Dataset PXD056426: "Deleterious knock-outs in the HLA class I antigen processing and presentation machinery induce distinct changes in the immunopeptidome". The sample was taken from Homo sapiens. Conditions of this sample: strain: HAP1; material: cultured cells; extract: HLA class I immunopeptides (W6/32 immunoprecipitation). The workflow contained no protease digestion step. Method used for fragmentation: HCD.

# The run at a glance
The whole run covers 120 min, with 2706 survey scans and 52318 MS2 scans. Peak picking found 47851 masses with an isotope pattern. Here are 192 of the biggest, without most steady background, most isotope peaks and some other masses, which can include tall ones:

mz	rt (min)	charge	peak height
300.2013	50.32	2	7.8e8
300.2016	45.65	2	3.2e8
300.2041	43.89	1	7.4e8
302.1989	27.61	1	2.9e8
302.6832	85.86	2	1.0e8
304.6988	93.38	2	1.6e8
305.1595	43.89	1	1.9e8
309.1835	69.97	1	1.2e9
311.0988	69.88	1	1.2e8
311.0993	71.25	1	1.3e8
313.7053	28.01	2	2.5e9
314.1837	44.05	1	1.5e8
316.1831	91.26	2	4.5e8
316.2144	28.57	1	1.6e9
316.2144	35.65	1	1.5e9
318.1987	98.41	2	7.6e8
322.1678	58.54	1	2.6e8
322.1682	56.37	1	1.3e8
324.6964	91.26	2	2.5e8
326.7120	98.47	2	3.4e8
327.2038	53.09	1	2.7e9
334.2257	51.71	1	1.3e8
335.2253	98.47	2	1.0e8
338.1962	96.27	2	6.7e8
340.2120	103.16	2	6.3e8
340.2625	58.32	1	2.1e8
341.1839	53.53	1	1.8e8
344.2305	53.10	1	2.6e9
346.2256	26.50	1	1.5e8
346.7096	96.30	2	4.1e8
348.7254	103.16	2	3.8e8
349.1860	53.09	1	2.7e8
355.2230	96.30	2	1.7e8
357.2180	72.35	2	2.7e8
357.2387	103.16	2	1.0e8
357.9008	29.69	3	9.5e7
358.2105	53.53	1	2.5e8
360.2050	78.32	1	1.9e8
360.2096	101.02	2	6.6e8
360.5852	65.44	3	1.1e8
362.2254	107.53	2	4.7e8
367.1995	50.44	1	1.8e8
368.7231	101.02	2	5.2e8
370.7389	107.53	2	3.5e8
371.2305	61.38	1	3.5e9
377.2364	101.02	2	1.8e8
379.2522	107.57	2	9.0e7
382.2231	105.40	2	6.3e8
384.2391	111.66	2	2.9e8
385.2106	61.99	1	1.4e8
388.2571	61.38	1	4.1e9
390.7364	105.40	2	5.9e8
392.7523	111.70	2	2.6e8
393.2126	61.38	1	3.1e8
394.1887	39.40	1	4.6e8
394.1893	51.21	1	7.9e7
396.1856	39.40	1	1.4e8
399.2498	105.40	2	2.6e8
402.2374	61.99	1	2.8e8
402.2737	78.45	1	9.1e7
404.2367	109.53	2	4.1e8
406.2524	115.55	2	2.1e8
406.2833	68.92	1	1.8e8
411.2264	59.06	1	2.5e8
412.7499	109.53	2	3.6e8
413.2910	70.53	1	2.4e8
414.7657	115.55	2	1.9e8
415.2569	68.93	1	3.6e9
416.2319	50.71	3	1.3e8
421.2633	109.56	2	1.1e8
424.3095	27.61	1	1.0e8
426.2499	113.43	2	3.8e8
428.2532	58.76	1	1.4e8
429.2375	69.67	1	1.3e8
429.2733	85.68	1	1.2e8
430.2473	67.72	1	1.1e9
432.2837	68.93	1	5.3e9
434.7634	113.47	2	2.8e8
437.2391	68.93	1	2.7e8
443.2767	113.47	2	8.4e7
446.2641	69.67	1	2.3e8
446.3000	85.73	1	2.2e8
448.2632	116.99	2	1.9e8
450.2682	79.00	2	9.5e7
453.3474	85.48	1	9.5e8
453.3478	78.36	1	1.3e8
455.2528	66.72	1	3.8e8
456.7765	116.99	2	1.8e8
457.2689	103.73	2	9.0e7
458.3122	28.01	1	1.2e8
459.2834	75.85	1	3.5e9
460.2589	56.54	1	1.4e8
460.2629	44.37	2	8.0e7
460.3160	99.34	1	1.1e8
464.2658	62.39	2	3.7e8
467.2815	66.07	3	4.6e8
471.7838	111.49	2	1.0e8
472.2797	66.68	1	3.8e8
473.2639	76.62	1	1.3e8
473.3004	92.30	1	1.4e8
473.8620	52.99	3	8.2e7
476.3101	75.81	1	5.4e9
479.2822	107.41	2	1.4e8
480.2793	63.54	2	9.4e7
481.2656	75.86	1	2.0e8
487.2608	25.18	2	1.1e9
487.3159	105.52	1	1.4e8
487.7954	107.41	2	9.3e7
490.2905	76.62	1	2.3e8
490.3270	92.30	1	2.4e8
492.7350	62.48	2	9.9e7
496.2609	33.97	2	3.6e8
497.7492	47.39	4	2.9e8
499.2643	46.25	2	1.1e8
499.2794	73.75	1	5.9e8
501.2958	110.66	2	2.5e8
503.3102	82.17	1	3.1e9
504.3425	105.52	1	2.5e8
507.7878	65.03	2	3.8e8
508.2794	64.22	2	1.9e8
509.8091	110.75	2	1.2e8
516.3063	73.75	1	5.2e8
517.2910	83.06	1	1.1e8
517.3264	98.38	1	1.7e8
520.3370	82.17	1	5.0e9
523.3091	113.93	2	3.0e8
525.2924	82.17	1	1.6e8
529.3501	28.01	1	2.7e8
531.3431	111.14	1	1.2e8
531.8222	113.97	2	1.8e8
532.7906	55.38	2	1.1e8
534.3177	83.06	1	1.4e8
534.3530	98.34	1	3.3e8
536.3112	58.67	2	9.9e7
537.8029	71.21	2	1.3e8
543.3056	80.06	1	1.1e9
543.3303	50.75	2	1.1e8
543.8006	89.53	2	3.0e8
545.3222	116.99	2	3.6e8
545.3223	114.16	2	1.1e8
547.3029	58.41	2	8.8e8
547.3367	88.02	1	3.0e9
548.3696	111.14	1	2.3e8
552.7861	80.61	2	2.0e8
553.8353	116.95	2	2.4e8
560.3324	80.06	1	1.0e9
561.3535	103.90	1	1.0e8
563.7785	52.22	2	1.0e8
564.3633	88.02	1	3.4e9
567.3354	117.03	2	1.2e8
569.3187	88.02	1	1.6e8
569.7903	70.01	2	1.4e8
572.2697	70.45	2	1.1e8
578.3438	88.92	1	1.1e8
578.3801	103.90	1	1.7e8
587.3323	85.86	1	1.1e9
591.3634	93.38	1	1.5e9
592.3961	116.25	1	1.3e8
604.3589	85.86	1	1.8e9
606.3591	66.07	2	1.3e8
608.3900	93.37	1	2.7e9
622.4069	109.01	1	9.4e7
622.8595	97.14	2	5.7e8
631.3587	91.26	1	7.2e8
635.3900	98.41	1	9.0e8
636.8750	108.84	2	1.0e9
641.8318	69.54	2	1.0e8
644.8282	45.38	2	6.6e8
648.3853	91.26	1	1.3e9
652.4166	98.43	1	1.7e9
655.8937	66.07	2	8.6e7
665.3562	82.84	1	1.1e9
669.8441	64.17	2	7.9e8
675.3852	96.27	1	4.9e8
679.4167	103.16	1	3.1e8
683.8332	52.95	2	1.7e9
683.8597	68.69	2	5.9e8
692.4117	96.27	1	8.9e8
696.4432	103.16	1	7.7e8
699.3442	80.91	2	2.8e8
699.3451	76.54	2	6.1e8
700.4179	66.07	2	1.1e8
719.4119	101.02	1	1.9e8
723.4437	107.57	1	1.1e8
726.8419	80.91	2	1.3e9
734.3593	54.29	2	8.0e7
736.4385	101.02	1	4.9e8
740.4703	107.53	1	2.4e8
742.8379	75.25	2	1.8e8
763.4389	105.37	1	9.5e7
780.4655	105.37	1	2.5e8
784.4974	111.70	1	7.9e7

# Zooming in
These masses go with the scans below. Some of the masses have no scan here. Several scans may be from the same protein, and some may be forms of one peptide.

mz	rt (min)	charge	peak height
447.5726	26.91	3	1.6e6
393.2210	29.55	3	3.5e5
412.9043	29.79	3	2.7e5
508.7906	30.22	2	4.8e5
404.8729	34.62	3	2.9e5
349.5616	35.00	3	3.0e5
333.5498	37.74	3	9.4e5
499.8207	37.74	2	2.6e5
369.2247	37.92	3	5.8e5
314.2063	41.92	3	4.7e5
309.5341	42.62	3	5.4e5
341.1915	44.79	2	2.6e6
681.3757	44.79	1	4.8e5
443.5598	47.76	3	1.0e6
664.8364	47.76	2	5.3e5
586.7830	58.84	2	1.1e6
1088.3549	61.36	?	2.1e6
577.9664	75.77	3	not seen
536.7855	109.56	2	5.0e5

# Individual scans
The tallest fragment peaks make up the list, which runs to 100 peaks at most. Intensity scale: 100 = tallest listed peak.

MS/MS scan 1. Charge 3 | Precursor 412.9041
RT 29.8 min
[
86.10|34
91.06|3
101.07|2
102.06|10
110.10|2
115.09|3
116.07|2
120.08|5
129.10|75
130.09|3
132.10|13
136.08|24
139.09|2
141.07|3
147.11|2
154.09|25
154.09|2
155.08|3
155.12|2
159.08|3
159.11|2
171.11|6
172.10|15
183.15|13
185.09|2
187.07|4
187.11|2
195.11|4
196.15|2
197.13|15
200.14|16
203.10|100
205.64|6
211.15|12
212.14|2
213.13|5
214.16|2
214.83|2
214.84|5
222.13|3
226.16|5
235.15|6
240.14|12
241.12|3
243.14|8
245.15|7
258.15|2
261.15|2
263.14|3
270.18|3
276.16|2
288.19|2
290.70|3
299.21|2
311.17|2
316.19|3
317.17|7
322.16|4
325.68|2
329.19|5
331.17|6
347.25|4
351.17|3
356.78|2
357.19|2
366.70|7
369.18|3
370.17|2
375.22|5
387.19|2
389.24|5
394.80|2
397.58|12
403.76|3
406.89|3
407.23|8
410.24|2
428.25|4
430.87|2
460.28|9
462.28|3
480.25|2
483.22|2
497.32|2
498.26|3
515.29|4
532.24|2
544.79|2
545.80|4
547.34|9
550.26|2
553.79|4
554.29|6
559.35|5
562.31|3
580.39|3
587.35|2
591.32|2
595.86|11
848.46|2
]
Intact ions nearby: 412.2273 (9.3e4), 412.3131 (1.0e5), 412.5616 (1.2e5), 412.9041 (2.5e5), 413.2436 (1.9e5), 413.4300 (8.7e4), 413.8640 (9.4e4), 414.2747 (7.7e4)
Sequence: KEEKYVAKEL
How sure: firm
Runners-up: none in contention
Protein: Delta(14)-sterol reductase LBR (LBR, Q14739)
Assignments: 86.10 is Imm-L/I; 136.08 is Imm-Y; 132.10 is y1; 240.14 is b2-18; 102.06 is Imm-E; 460.28 is y4; 407.23 is p-17^3; 243.14 is y2-18; 331.17 is b5-17^2; 389.24 is y3; 559.35 is y5; 329.19 is internal AKE; 428.25 is internal VAKE; 515.29 is b4; 545.80 is y9-18^2; 241.12 is b2-17; 369.18 is b3-18; 462.28 is internal KYVA; 498.26 is b4-17; 299.21 is internal VAK; 311.17 is internal AKE-18; 261.15 is y2; 370.17 is b3-17; 387.19 is b3; 550.26 is internal EEKY; 258.15 is b2; 848.46 is b7; 544.79 is b9-17^2; 185.09 is b3-18^2

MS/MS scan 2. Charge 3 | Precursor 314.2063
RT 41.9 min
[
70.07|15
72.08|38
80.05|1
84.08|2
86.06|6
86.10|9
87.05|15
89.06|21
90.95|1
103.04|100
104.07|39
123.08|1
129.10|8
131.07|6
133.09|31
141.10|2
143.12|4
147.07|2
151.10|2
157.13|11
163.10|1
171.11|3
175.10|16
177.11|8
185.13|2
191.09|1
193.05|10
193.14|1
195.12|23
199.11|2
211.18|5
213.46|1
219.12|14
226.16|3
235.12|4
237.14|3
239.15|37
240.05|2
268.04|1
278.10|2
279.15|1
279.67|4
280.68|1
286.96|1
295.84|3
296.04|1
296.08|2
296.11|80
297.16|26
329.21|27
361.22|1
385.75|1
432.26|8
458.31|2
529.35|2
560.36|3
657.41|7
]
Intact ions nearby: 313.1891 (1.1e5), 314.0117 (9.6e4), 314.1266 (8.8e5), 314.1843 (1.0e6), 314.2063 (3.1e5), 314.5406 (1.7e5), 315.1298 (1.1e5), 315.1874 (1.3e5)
Sequence: VAIPKASRV
How sure: firm
Runners-up: none in contention
Protein: tRNA selenocysteine 1-associated protein 1 (TRNAU1AP, Q9NX07)
Assignments: 72.08 is Imm-V; 329.21 is y6^2; 70.07 is Imm-P; 86.10 is Imm-L/I; 432.26 is y4; 657.41 is y6; 143.12 is a2; 171.11 is b2; 560.36 is y5; 84.08 is Imm-K-17; 385.75 is y7^2; 280.68 is y5^2; 361.22 is y3

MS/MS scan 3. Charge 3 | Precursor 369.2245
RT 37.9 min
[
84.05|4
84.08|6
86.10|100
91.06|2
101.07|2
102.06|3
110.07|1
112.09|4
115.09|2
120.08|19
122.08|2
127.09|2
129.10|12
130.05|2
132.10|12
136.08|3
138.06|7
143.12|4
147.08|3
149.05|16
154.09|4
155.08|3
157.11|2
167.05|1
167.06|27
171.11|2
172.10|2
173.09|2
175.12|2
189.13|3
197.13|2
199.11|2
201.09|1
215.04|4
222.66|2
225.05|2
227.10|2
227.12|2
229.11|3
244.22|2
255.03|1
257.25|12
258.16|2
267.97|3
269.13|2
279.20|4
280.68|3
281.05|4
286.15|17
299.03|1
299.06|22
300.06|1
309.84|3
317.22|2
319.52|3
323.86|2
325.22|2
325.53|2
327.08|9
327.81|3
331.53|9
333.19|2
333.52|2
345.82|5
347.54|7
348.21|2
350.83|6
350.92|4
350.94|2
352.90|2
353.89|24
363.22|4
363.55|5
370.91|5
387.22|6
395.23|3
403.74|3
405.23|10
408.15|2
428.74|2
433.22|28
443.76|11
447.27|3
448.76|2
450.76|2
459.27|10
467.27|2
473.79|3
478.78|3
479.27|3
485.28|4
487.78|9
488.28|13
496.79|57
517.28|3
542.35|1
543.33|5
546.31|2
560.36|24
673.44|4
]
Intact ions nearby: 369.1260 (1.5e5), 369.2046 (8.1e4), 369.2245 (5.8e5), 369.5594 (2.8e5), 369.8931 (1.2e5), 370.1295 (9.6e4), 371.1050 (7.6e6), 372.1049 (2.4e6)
Sequence: REFLSRKGL
How sure: firm
Runners-up: none in contention
Protein: Probable ubiquitin carboxyl-terminal hydrolase MINDY-4 (MINDY4, Q4G0A6)
Assignments: 86.10 is Imm-L/I; 433.22 is b3; 560.36 is y5; 120.08 is Imm-F; 286.15 is b2; 132.10 is y1; 405.23 is a3; 459.27 is b7^2; 487.78 is b8^2; 84.08 is Imm-K-17; 363.55 is p-17^3; 543.33 is y5-17; 363.22 is p-18^3; 673.44 is y6; 84.05 is Imm-E-18; 112.09 is Imm-R-17; 102.06 is Imm-E; 189.13 is y2; 479.27 is b8-17^2; 280.68 is y5^2; 395.23 is b6^2; 478.78 is b8-18^2; 546.31 is b4; 317.22 is y3; 269.13 is b2-17; 258.16 is a2; 450.76 is b7-17^2; 171.11 is y2-18; 542.35 is y5-18

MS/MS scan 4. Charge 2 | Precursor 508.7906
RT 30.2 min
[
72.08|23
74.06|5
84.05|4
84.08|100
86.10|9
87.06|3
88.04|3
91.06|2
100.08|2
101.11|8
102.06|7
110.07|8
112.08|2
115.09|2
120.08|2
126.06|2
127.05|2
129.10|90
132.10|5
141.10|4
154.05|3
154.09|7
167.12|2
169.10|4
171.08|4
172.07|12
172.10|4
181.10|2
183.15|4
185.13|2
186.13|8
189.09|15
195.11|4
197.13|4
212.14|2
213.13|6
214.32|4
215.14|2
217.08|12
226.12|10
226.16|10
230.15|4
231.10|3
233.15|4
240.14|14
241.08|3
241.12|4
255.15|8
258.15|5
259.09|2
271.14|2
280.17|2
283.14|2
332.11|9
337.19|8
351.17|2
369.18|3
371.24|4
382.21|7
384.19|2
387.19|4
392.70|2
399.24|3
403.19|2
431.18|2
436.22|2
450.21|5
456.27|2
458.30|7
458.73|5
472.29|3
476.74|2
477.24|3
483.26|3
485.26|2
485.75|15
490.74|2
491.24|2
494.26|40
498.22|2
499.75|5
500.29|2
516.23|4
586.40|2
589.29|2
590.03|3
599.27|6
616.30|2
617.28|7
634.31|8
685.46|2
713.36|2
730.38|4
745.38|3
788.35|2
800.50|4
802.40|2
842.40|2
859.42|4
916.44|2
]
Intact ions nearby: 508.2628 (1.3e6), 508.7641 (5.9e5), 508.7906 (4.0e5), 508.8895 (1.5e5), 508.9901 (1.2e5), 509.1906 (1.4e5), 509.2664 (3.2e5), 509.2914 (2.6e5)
Sequence: SEDVKPKTL
How sure: firm
Runners-up: none in contention
Protein: LIM and calponin homology domains-containing protein 1 (LIMCH1, Q9UPQ0)
Assignments: 84.08 is Imm-K-17; 72.08 is Imm-V; 189.09 is a2; 217.08 is b2; 86.10 is Imm-L/I; 332.11 is b3; 101.11 is Imm-K; 102.06 is Imm-E; 458.30 is y4; 74.06 is Imm-T; 132.10 is y1; 800.50 is y7; 84.05 is Imm-E-18; 233.15 is y2; 88.04 is Imm-D; 586.40 is y5; 403.19 is a4; 215.14 is y2-18; 456.27 is y8-18^2; 685.46 is y6; 431.18 is b4

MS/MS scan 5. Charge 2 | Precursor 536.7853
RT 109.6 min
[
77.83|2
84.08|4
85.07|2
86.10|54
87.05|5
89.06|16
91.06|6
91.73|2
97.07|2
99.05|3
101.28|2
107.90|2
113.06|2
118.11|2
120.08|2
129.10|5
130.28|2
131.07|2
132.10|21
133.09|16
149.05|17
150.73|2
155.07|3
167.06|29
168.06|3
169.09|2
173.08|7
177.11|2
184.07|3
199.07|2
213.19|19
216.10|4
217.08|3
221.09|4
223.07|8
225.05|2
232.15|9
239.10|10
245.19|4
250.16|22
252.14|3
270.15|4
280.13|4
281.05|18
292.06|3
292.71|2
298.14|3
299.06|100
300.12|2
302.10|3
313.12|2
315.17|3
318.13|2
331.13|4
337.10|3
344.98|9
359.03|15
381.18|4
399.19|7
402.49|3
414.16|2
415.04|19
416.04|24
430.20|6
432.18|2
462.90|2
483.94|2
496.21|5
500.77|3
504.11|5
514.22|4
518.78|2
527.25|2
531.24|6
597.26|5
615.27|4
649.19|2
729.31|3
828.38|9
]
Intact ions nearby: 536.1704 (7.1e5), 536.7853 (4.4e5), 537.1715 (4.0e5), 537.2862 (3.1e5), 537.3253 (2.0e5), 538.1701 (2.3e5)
Sequence: [-17.0265]-QSVTDTNVIL
How sure: firm
Runners-up: none in contention
Protein: Keratin, type II cytoskeletal 2 epidermal (KRT2, P35908) (or a close relative), a common contaminant
Assignments: 86.10 is Imm-L/I; 132.10 is y1; 828.38 is b8; 399.19 is b4; 430.20 is internal DTNV; 496.21 is b5-18; 597.26 is b6-18; 514.22 is b5; 615.27 is b6; 381.18 is b4-18; 331.13 is internal DTN; 245.19 is y2; 280.13 is b3-18; 270.15 is a3; 315.17 is internal TNV; 298.14 is b3; 729.31 is b7; 313.12 is internal DTN-18; 300.12 is internal TDT-18; 432.18 is internal TDTN; 199.07 is b2; 318.13 is internal TDT

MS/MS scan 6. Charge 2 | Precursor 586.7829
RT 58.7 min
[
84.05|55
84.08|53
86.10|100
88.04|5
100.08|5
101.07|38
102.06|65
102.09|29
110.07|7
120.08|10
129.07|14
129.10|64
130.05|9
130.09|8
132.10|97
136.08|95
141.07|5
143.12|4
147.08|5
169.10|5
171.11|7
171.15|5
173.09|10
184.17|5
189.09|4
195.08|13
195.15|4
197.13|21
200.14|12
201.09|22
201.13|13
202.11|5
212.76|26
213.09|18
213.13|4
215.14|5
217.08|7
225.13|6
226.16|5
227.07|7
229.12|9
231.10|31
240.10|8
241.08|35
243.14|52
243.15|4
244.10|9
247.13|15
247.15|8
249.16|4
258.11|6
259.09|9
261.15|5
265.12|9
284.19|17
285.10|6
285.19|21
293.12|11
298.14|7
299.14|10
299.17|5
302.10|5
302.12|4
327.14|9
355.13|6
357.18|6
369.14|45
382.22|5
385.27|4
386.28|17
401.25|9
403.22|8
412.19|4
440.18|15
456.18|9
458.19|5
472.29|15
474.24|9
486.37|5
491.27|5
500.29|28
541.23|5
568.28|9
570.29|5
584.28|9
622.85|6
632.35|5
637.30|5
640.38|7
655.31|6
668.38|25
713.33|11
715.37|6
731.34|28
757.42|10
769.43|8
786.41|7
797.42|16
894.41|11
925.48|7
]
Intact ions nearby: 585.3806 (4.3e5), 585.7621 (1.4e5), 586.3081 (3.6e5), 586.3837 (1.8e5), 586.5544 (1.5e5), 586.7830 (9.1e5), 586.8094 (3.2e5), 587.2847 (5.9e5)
Sequence: EEQAKYYEL
How sure: firm
Runners-up: none in contention
Protein: Transcription factor 7-like 1 (TCF7L1, Q9HCS4) (or a close relative)
Assignments: 86.10 is Imm-L/I; 132.10 is y1; 136.08 is Imm-Y; 102.06 is a1; 84.05 is Imm-E-18; 84.08 is Imm-K-17; 243.14 is y2-18; 369.14 is b3-18; 101.07 is Imm-Q; 241.08 is b2-18; 231.10 is a2; 731.34 is b6-18; 440.18 is b4-18; 894.41 is b7-18; 259.09 is b2; 584.28 is internal KYYE; 456.18 is internal YYE; 568.28 is b5-18; 786.41 is y6; 715.37 is y5; 491.27 is internal QAKY; 458.19 is b4; 261.15 is y2

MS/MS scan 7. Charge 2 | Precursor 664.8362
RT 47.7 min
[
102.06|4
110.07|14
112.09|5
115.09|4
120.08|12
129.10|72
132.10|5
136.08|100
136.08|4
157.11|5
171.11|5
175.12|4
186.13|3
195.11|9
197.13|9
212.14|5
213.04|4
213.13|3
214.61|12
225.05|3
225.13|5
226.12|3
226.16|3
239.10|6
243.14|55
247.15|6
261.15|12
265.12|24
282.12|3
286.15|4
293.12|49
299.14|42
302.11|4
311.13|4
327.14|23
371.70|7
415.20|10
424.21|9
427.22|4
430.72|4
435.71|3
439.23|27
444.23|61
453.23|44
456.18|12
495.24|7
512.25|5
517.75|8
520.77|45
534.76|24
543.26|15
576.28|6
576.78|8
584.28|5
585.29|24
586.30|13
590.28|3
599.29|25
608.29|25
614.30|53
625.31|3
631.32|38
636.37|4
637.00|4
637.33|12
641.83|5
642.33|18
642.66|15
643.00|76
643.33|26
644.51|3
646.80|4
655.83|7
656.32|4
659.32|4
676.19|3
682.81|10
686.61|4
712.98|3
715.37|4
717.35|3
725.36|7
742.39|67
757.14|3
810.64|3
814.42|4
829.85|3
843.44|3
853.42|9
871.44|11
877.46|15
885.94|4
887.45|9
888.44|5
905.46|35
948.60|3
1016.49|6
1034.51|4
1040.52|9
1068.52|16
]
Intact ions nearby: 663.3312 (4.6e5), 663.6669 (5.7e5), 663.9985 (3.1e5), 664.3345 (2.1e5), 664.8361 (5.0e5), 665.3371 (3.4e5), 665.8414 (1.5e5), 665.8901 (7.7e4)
Against scan 6, this peptide measures about 156.11 Da heavier. The peaks in common include that scan's y1, y2 and y5. Shifted by that mass: that scan's b2 to 415.20 (b3 here), b4 to 614.30 (b5 here).
Sequence: REEQAKYYEL
How sure: firm
Runners-up: none in contention
Protein: Transcription factor 7-like 1 (TCF7L1, Q9HCS4) (or a close relative)
Assignments: 136.08 is Imm-Y; 742.39 is b6; 444.23 is b7-18^2; 243.14 is y2-18; 614.30 is b5; 293.12 is internal YE; 453.23 is b7^2; 299.14 is internal YY-28; 905.46 is b7; 599.29 is b9^2; 534.76 is b8^2; 265.12 is internal YE-28; 327.14 is internal YY; 1068.52 is b8; 877.46 is a7; 543.26 is b4; 586.30 is a5; 261.15 is y2; 456.18 is internal YYE; 415.20 is b3; 887.45 is b7-18; 424.21 is y3; 1040.52 is a8; 371.70 is b6^2; 655.83 is p-18^2; 725.36 is b6-17; 584.28 is internal KYYE; 112.09 is Imm-R-17; 132.10 is y1; 888.44 is b7-17; 715.37 is y5; 286.15 is b2; 102.06 is Imm-E; 656.32 is p-17^2; 590.28 is b9-18^2

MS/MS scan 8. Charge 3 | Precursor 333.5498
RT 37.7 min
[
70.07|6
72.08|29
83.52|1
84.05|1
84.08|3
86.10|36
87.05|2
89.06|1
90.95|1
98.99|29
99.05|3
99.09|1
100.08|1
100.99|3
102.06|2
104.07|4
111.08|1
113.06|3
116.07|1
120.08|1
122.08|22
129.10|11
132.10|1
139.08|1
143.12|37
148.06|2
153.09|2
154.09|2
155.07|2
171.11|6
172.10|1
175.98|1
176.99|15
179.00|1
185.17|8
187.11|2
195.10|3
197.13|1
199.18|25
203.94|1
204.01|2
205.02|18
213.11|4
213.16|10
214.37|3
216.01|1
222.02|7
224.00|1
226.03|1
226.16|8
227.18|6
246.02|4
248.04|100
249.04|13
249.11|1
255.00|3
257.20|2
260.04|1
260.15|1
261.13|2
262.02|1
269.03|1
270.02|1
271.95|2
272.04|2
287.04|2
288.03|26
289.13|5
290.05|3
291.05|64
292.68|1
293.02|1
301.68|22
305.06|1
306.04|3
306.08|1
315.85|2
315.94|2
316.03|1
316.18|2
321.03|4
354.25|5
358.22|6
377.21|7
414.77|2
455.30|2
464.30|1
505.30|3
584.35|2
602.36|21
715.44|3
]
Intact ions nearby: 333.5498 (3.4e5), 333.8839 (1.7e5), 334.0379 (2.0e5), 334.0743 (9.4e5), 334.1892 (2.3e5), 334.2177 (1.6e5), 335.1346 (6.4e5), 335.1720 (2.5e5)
Sequence: AVLLPKKTE
How sure: firm
Runners-up: none in contention
Protein: Histone H2A type 1-D (H2AC7, P20671) (or a close relative)
Assignments: 143.12 is a2; 86.10 is Imm-L/I; 72.08 is Imm-V; 301.68 is y5^2; 602.36 is y5; 377.21 is y3; 70.07 is Imm-P; 171.11 is b2; 358.22 is y6^2; 354.25 is internal PKK; 84.08 is Imm-K-17; 505.30 is y4; 715.44 is y6; 414.77 is y7^2; 455.30 is internal PKKT; 148.06 is y1; 102.06 is Imm-E; 584.35 is y5-18; 292.68 is y5-18^2; 464.30 is y8^2; 84.05 is Imm-E-18; 249.11 is y2

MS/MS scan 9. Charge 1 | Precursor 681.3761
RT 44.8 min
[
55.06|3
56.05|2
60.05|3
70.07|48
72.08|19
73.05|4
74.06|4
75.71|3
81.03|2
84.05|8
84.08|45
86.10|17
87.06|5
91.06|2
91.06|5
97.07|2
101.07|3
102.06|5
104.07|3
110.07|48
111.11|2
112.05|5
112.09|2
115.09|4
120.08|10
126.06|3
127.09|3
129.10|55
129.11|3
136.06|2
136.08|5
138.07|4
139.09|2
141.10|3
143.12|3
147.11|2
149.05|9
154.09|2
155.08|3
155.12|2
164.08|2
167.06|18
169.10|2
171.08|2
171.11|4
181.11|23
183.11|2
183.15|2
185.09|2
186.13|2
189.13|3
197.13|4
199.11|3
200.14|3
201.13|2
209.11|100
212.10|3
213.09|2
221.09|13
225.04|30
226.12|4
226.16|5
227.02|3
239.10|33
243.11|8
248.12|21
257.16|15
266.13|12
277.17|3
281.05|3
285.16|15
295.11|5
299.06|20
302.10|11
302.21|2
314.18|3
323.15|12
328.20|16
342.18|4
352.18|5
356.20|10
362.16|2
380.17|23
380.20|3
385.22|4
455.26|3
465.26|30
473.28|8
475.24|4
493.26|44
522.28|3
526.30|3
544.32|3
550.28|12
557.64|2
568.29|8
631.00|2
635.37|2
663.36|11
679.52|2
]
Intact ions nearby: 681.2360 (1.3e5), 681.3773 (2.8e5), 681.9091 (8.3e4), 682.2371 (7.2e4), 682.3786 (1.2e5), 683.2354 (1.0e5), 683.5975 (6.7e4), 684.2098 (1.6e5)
Sequence: HAGGGIGL
How sure: firm
Runners-up: none in contention
Protein: Aspartate--tRNA ligase, cytoplasmic (DARS1, P14868)
Assignments: 209.11 is b2; 110.07 is Imm-H; 493.26 is b6; 465.26 is a6; 380.17 is b5; 181.11 is a2; 86.10 is Imm-L/I; 285.16 is internal GGGI; 323.15 is b4; 266.13 is b3; 550.28 is b7; 663.36 is p-18; 243.11 is internal AGGG; 473.28 is y6; 352.18 is a5; 475.24 is b6-18; 171.11 is y2-18; 522.28 is a7; 189.13 is y2; 544.32 is y7; 302.21 is y3; 362.16 is b5-18

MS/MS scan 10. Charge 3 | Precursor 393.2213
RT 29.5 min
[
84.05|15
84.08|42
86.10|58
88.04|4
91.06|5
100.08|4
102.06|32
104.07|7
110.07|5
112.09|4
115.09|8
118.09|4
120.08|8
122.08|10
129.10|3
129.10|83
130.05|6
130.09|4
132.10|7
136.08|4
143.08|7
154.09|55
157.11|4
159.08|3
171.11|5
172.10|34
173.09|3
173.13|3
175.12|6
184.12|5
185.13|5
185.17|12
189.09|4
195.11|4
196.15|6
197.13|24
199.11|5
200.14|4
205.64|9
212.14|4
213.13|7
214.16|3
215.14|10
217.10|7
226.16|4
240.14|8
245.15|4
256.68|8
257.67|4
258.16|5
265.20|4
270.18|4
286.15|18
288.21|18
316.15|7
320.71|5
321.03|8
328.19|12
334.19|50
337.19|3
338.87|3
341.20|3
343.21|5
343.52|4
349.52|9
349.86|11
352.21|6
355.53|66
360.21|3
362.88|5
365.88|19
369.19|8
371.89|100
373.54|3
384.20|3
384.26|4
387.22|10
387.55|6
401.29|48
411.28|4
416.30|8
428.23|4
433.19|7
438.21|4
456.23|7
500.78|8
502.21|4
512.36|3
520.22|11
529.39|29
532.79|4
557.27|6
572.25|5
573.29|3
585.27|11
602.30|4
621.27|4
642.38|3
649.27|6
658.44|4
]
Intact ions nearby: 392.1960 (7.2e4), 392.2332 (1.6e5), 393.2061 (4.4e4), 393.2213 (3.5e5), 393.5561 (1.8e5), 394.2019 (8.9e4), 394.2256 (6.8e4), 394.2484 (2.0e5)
Sequence: REM[+15.9949]SEKIRI
How sure: firm
Runners-up: none in contention
Protein: Protein TALPID3 (KIAA0586, Q9BVV6)
Assignments: 371.89 is p-64^3; 86.10 is Imm-L/I; 401.29 is y3; 84.08 is Imm-K-17; 102.06 is Imm-E; 529.39 is y4; 286.15 is b2; 288.21 is y2; 84.05 is Imm-E-18; 520.22 is b4; 585.27 is b5-64; 387.22 is p-18^3; 256.68 is y4-17^2; 369.19 is b3-64; 433.19 is b3; 217.10 is b3^2; 456.23 is b4-64; 132.10 is y1; 387.55 is p-17^3; 649.27 is b5; 258.16 is a2; 320.71 is y5-18^2; 658.44 is y5; 265.20 is y4^2; 112.09 is Imm-R-17; 384.26 is y3-17; 621.27 is a5; 502.21 is b4-18; 512.36 is y4-17

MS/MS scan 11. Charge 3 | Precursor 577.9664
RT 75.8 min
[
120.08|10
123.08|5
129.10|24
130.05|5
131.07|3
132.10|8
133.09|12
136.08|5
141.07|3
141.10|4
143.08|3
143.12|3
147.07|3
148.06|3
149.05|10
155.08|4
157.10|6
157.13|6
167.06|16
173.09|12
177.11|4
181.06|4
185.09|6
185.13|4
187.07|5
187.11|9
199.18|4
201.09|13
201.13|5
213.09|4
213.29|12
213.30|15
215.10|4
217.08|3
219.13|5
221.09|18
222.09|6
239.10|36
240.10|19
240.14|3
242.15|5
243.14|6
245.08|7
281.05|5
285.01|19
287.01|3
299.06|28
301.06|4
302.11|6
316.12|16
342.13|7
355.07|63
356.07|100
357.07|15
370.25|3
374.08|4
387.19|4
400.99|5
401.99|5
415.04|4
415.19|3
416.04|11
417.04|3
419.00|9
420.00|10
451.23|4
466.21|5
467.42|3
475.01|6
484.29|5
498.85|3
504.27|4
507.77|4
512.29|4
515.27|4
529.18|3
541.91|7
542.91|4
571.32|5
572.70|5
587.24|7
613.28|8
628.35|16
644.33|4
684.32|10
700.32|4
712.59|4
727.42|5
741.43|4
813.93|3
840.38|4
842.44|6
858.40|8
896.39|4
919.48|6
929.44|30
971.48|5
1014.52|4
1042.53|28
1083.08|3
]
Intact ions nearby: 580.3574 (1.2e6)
Sequence: unassigned

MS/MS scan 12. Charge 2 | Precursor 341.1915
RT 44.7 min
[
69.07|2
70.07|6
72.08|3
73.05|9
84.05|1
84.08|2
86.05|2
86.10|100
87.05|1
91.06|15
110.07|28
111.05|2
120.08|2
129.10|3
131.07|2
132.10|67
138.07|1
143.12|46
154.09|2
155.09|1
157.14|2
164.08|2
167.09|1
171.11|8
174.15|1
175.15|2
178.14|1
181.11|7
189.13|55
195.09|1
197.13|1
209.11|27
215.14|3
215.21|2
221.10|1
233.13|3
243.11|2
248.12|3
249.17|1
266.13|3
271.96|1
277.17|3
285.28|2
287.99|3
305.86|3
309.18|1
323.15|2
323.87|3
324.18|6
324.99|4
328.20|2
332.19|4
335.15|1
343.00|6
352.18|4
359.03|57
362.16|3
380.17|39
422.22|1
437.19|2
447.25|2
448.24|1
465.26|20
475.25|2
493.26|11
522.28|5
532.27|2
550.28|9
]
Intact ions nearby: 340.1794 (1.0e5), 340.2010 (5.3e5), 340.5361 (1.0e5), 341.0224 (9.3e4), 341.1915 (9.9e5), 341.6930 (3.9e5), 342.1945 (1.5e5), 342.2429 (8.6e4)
The same neutral mass as scan 9, in a different charge state and at about the same time. Shared peaks include scan 9's b2, b3, b4, b5, b6, b7 and y2.
Sequence: HAGGGIGL
How sure: firm
Runners-up: none in contention
Protein: Aspartate--tRNA ligase, cytoplasmic (DARS1, P14868)
Assignments: 86.10 is Imm-L/I; 132.10 is y1; 189.13 is y2; 380.17 is b5; 110.07 is Imm-H; 209.11 is b2; 465.26 is a6; 493.26 is b6; 550.28 is b7; 171.11 is y2-18; 181.11 is a2; 522.28 is a7; 352.18 is a5; 332.19 is p-18^2; 248.12 is b3-18; 362.16 is b5-18; 266.13 is b3; 243.11 is internal AGGG; 532.27 is b7-18; 323.15 is b4; 475.25 is b6-18

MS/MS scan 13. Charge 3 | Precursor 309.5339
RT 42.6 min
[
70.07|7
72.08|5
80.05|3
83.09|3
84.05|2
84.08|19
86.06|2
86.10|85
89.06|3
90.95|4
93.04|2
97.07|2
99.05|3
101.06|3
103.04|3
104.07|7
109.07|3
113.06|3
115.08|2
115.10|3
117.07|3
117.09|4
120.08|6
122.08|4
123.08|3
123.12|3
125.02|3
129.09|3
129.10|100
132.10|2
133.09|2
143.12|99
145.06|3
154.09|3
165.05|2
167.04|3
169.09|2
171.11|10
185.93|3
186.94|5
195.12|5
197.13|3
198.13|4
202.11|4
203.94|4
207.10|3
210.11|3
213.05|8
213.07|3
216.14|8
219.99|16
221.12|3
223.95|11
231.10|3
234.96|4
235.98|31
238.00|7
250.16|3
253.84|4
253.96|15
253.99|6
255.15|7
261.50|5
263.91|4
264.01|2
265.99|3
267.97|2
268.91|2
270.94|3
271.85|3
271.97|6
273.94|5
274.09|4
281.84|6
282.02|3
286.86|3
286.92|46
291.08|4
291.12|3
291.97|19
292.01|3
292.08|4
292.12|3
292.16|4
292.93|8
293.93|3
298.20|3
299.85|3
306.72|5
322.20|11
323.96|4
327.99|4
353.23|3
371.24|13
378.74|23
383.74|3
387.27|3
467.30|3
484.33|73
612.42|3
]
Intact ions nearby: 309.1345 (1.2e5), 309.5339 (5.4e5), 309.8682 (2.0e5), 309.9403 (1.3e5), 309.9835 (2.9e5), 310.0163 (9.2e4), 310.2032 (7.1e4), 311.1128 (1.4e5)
Sequence: GLGSKPVRL
How sure: firm
Runners-up: none in contention
Protein: tRNA selenocysteine 1-associated protein 1 (TRNAU1AP, Q9NX07)
Assignments: 143.12 is a2; 86.10 is Imm-L/I; 484.33 is y4; 378.74 is y7^2; 84.08 is Imm-K-17; 171.11 is b2; 70.07 is Imm-P; 306.72 is y5^2; 72.08 is Imm-V; 387.27 is y3; 298.20 is y5-17^2; 353.23 is internal PVR; 612.42 is y5; 467.30 is y4-17; 132.10 is y1

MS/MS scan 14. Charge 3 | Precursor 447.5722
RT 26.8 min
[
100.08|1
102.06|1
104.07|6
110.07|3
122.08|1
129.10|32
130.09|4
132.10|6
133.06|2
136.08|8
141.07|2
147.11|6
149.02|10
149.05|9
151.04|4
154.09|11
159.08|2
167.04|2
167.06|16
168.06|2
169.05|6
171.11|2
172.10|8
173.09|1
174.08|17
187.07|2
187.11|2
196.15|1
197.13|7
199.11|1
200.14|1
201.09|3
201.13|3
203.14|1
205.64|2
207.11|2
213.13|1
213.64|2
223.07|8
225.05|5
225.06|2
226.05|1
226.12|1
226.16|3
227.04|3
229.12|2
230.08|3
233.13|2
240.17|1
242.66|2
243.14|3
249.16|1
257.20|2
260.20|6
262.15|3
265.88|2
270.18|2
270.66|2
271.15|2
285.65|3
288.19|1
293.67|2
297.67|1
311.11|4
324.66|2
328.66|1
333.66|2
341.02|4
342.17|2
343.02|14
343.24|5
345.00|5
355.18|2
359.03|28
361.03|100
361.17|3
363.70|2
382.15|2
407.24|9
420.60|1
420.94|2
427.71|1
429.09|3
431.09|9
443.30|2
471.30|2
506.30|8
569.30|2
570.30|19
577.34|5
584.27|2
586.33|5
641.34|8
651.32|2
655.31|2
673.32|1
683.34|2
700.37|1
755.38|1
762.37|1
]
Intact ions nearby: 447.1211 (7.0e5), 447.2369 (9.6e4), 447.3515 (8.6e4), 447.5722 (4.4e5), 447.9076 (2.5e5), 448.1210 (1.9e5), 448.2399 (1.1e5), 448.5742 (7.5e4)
Sequence: KKDVDNAYM[+15.9949]IK
How sure: firm
Runners-up: none in contention
Protein: Keratin, type II cytoskeletal 2 epidermal (KRT2, P35908) (or a close relative), a common contaminant
Assignments: 129.10 is b2^2; 570.30 is y4; 407.24 is y3; 136.08 is Imm-Y; 506.30 is y4-64; 641.34 is y5; 260.20 is y2; 147.11 is y1; 343.24 is y3-64; 586.33 is b5; 577.34 is y5-64; 130.09 is y1-17; 285.65 is y4^2; 569.30 is b5-17; 683.34 is b6-17; 382.15 is internal AYM[+15.9949]; 471.30 is b4; 293.67 is b5^2; 342.17 is b6-17^2; 443.30 is a4; 257.20 is b2; 755.38 is y6; 240.17 is b2-17; 700.37 is b6

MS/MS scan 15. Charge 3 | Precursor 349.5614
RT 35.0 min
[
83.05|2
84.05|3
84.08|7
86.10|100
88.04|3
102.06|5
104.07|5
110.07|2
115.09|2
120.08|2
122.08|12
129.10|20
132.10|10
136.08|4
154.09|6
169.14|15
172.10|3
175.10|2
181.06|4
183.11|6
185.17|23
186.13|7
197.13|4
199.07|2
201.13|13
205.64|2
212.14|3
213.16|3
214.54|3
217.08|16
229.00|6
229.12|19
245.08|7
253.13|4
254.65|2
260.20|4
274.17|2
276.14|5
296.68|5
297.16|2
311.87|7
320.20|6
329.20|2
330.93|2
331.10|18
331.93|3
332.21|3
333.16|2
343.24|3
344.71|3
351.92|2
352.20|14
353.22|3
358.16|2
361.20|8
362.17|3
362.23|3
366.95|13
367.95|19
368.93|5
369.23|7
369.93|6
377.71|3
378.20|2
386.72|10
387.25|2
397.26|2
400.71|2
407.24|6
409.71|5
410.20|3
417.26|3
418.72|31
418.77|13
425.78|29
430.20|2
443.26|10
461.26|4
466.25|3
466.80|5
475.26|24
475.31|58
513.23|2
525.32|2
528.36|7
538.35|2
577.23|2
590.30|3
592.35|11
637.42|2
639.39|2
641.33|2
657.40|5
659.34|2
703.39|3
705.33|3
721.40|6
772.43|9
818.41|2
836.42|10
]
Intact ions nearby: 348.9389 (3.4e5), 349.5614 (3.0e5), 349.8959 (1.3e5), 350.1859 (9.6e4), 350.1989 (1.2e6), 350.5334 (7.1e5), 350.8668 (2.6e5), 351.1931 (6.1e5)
Sequence: PVGRVHRLL
How sure: firm
Runners-up: none in contention
Protein: Histone H2A type 1-D (H2AC7, P20671) (or a close relative)
Assignments: 86.10 is Imm-L/I; 475.31 is y8^2; 425.78 is y7^2; 169.14 is a2; 132.10 is y1; 466.80 is y8-17^2; 197.13 is b2; 417.26 is y7-17^2; 637.42 is y5; 110.07 is Imm-H; 538.35 is y4; 397.26 is y6^2

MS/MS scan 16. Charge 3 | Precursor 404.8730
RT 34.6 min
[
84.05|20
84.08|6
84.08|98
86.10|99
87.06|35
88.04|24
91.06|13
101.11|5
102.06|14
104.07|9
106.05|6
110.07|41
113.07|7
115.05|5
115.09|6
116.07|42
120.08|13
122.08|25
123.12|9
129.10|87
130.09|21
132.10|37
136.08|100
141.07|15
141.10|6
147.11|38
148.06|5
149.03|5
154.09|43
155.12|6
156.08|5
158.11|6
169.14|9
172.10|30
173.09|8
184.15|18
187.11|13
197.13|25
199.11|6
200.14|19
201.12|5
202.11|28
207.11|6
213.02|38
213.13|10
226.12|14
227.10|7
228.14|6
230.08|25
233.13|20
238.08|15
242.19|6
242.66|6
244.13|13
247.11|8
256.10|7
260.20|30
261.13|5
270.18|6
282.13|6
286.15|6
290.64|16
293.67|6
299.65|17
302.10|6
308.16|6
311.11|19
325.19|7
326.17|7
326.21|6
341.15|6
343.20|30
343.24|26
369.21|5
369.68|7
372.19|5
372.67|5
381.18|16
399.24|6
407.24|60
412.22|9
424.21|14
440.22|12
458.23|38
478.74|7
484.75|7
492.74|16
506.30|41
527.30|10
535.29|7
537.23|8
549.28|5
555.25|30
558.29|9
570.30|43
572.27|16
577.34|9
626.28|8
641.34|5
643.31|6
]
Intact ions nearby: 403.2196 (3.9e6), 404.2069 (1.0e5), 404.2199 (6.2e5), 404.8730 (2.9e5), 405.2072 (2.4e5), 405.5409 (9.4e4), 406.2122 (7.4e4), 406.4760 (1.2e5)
Compared with scan 14, this peptide measures about 128.10 Da lighter. The peaks in common include scan 14's y1, y2, y3, y4 and y5. Moved by the same mass: that scan's b4 to 343.20 (b3 here), b5 to 458.23 (b4 here), b6 to 572.27 (b5 here).
Sequence: KDVDNAYM[+15.9949]IK
How sure: firm
Runners-up: none in contention
Protein: Keratin, type II cytoskeletal 2 epidermal (KRT2, P35908) (or a close relative), a common contaminant
Assignments: 136.08 is Imm-Y; 86.10 is Imm-L/I; 84.08 is Imm-K-17; 129.10 is y1-18; 407.24 is y3; 570.30 is y4; 506.30 is y4-64; 147.11 is y1; 458.23 is b4; 87.06 is Imm-N; 555.25 is b5-17; 343.20 is b3; 260.20 is y2; 343.24 is y3-64; 88.04 is Imm-D; 130.09 is y1-17; 572.27 is b5; 226.12 is b2-18; 244.13 is b2; 440.22 is b4-18; 577.34 is y5-64; 626.28 is b6-17; 325.19 is b3-18; 369.68 is y6-17^2; 326.17 is b3-17; 227.10 is b2-17; 643.31 is b6; 242.19 is y2-18; 101.11 is a1; 641.34 is y5

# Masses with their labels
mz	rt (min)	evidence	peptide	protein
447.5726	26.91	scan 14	KKDVDNAYM[+15.9949]IK	KRT2 (or a close relative), a contaminant
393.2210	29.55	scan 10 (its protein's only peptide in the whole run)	REM[+15.9949]SEKIRI	KIAA0586 (rests on one peptide)
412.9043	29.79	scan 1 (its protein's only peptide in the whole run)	KEEKYVAKEL	LBR (rests on one peptide)
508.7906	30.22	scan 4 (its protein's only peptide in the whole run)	SEDVKPKTL	LIMCH1 (rests on one peptide)
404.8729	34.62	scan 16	KDVDNAYM[+15.9949]IK	KRT2 (or a close relative), a contaminant
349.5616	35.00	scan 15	PVGRVHRLL	H2AC7 (or a close relative)
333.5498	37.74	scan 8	AVLLPKKTE	H2AC7 (or a close relative)
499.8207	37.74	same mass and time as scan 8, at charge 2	AVLLPKKTE	H2AC7 (or a close relative)
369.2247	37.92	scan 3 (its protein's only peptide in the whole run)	REFLSRKGL	MINDY4 (rests on one peptide)
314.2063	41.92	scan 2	VAIPKASRV	TRNAU1AP
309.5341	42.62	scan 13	GLGSKPVRL	TRNAU1AP
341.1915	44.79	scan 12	HAGGGIGL	DARS1
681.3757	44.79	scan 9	HAGGGIGL	DARS1
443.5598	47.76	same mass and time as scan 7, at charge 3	REEQAKYYEL	TCF7L1 (or a close relative)
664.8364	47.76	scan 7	REEQAKYYEL	TCF7L1 (or a close relative)
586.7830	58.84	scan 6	EEQAKYYEL	TCF7L1 (or a close relative)
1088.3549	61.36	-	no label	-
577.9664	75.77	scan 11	no label	-
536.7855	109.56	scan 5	[-17.0265]-QSVTDTNVIL	KRT2 (or a close relative), a contaminant

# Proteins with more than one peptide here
- Scans 2 and 13: 2 peptides of tRNA selenocysteine 1-associated protein 1 (TRNAU1AP, Q9NX07). These scans cover residues 162-170 and 172-180 of its 287 residues.
- Scans 5, 14 and 16: 3 peptides of Keratin, type II cytoskeletal 2 epidermal (KRT2, P35908), a common contaminant. These scans cover residues 286-296 and 326-335 of its 639 residues.
- Scans 6 and 7: 2 peptides of Transcription factor 7-like 1 (TCF7L1, Q9HCS4). These scans cover residues 389-398 of its 588 residues. Each could also come from a close relative.
- Scans 8 and 15: 2 peptides of Histone H2A type 1-D (H2AC7, P20671). These scans cover residues 27-35 and 114-122 of its 130 residues. Each could also come from a close relative.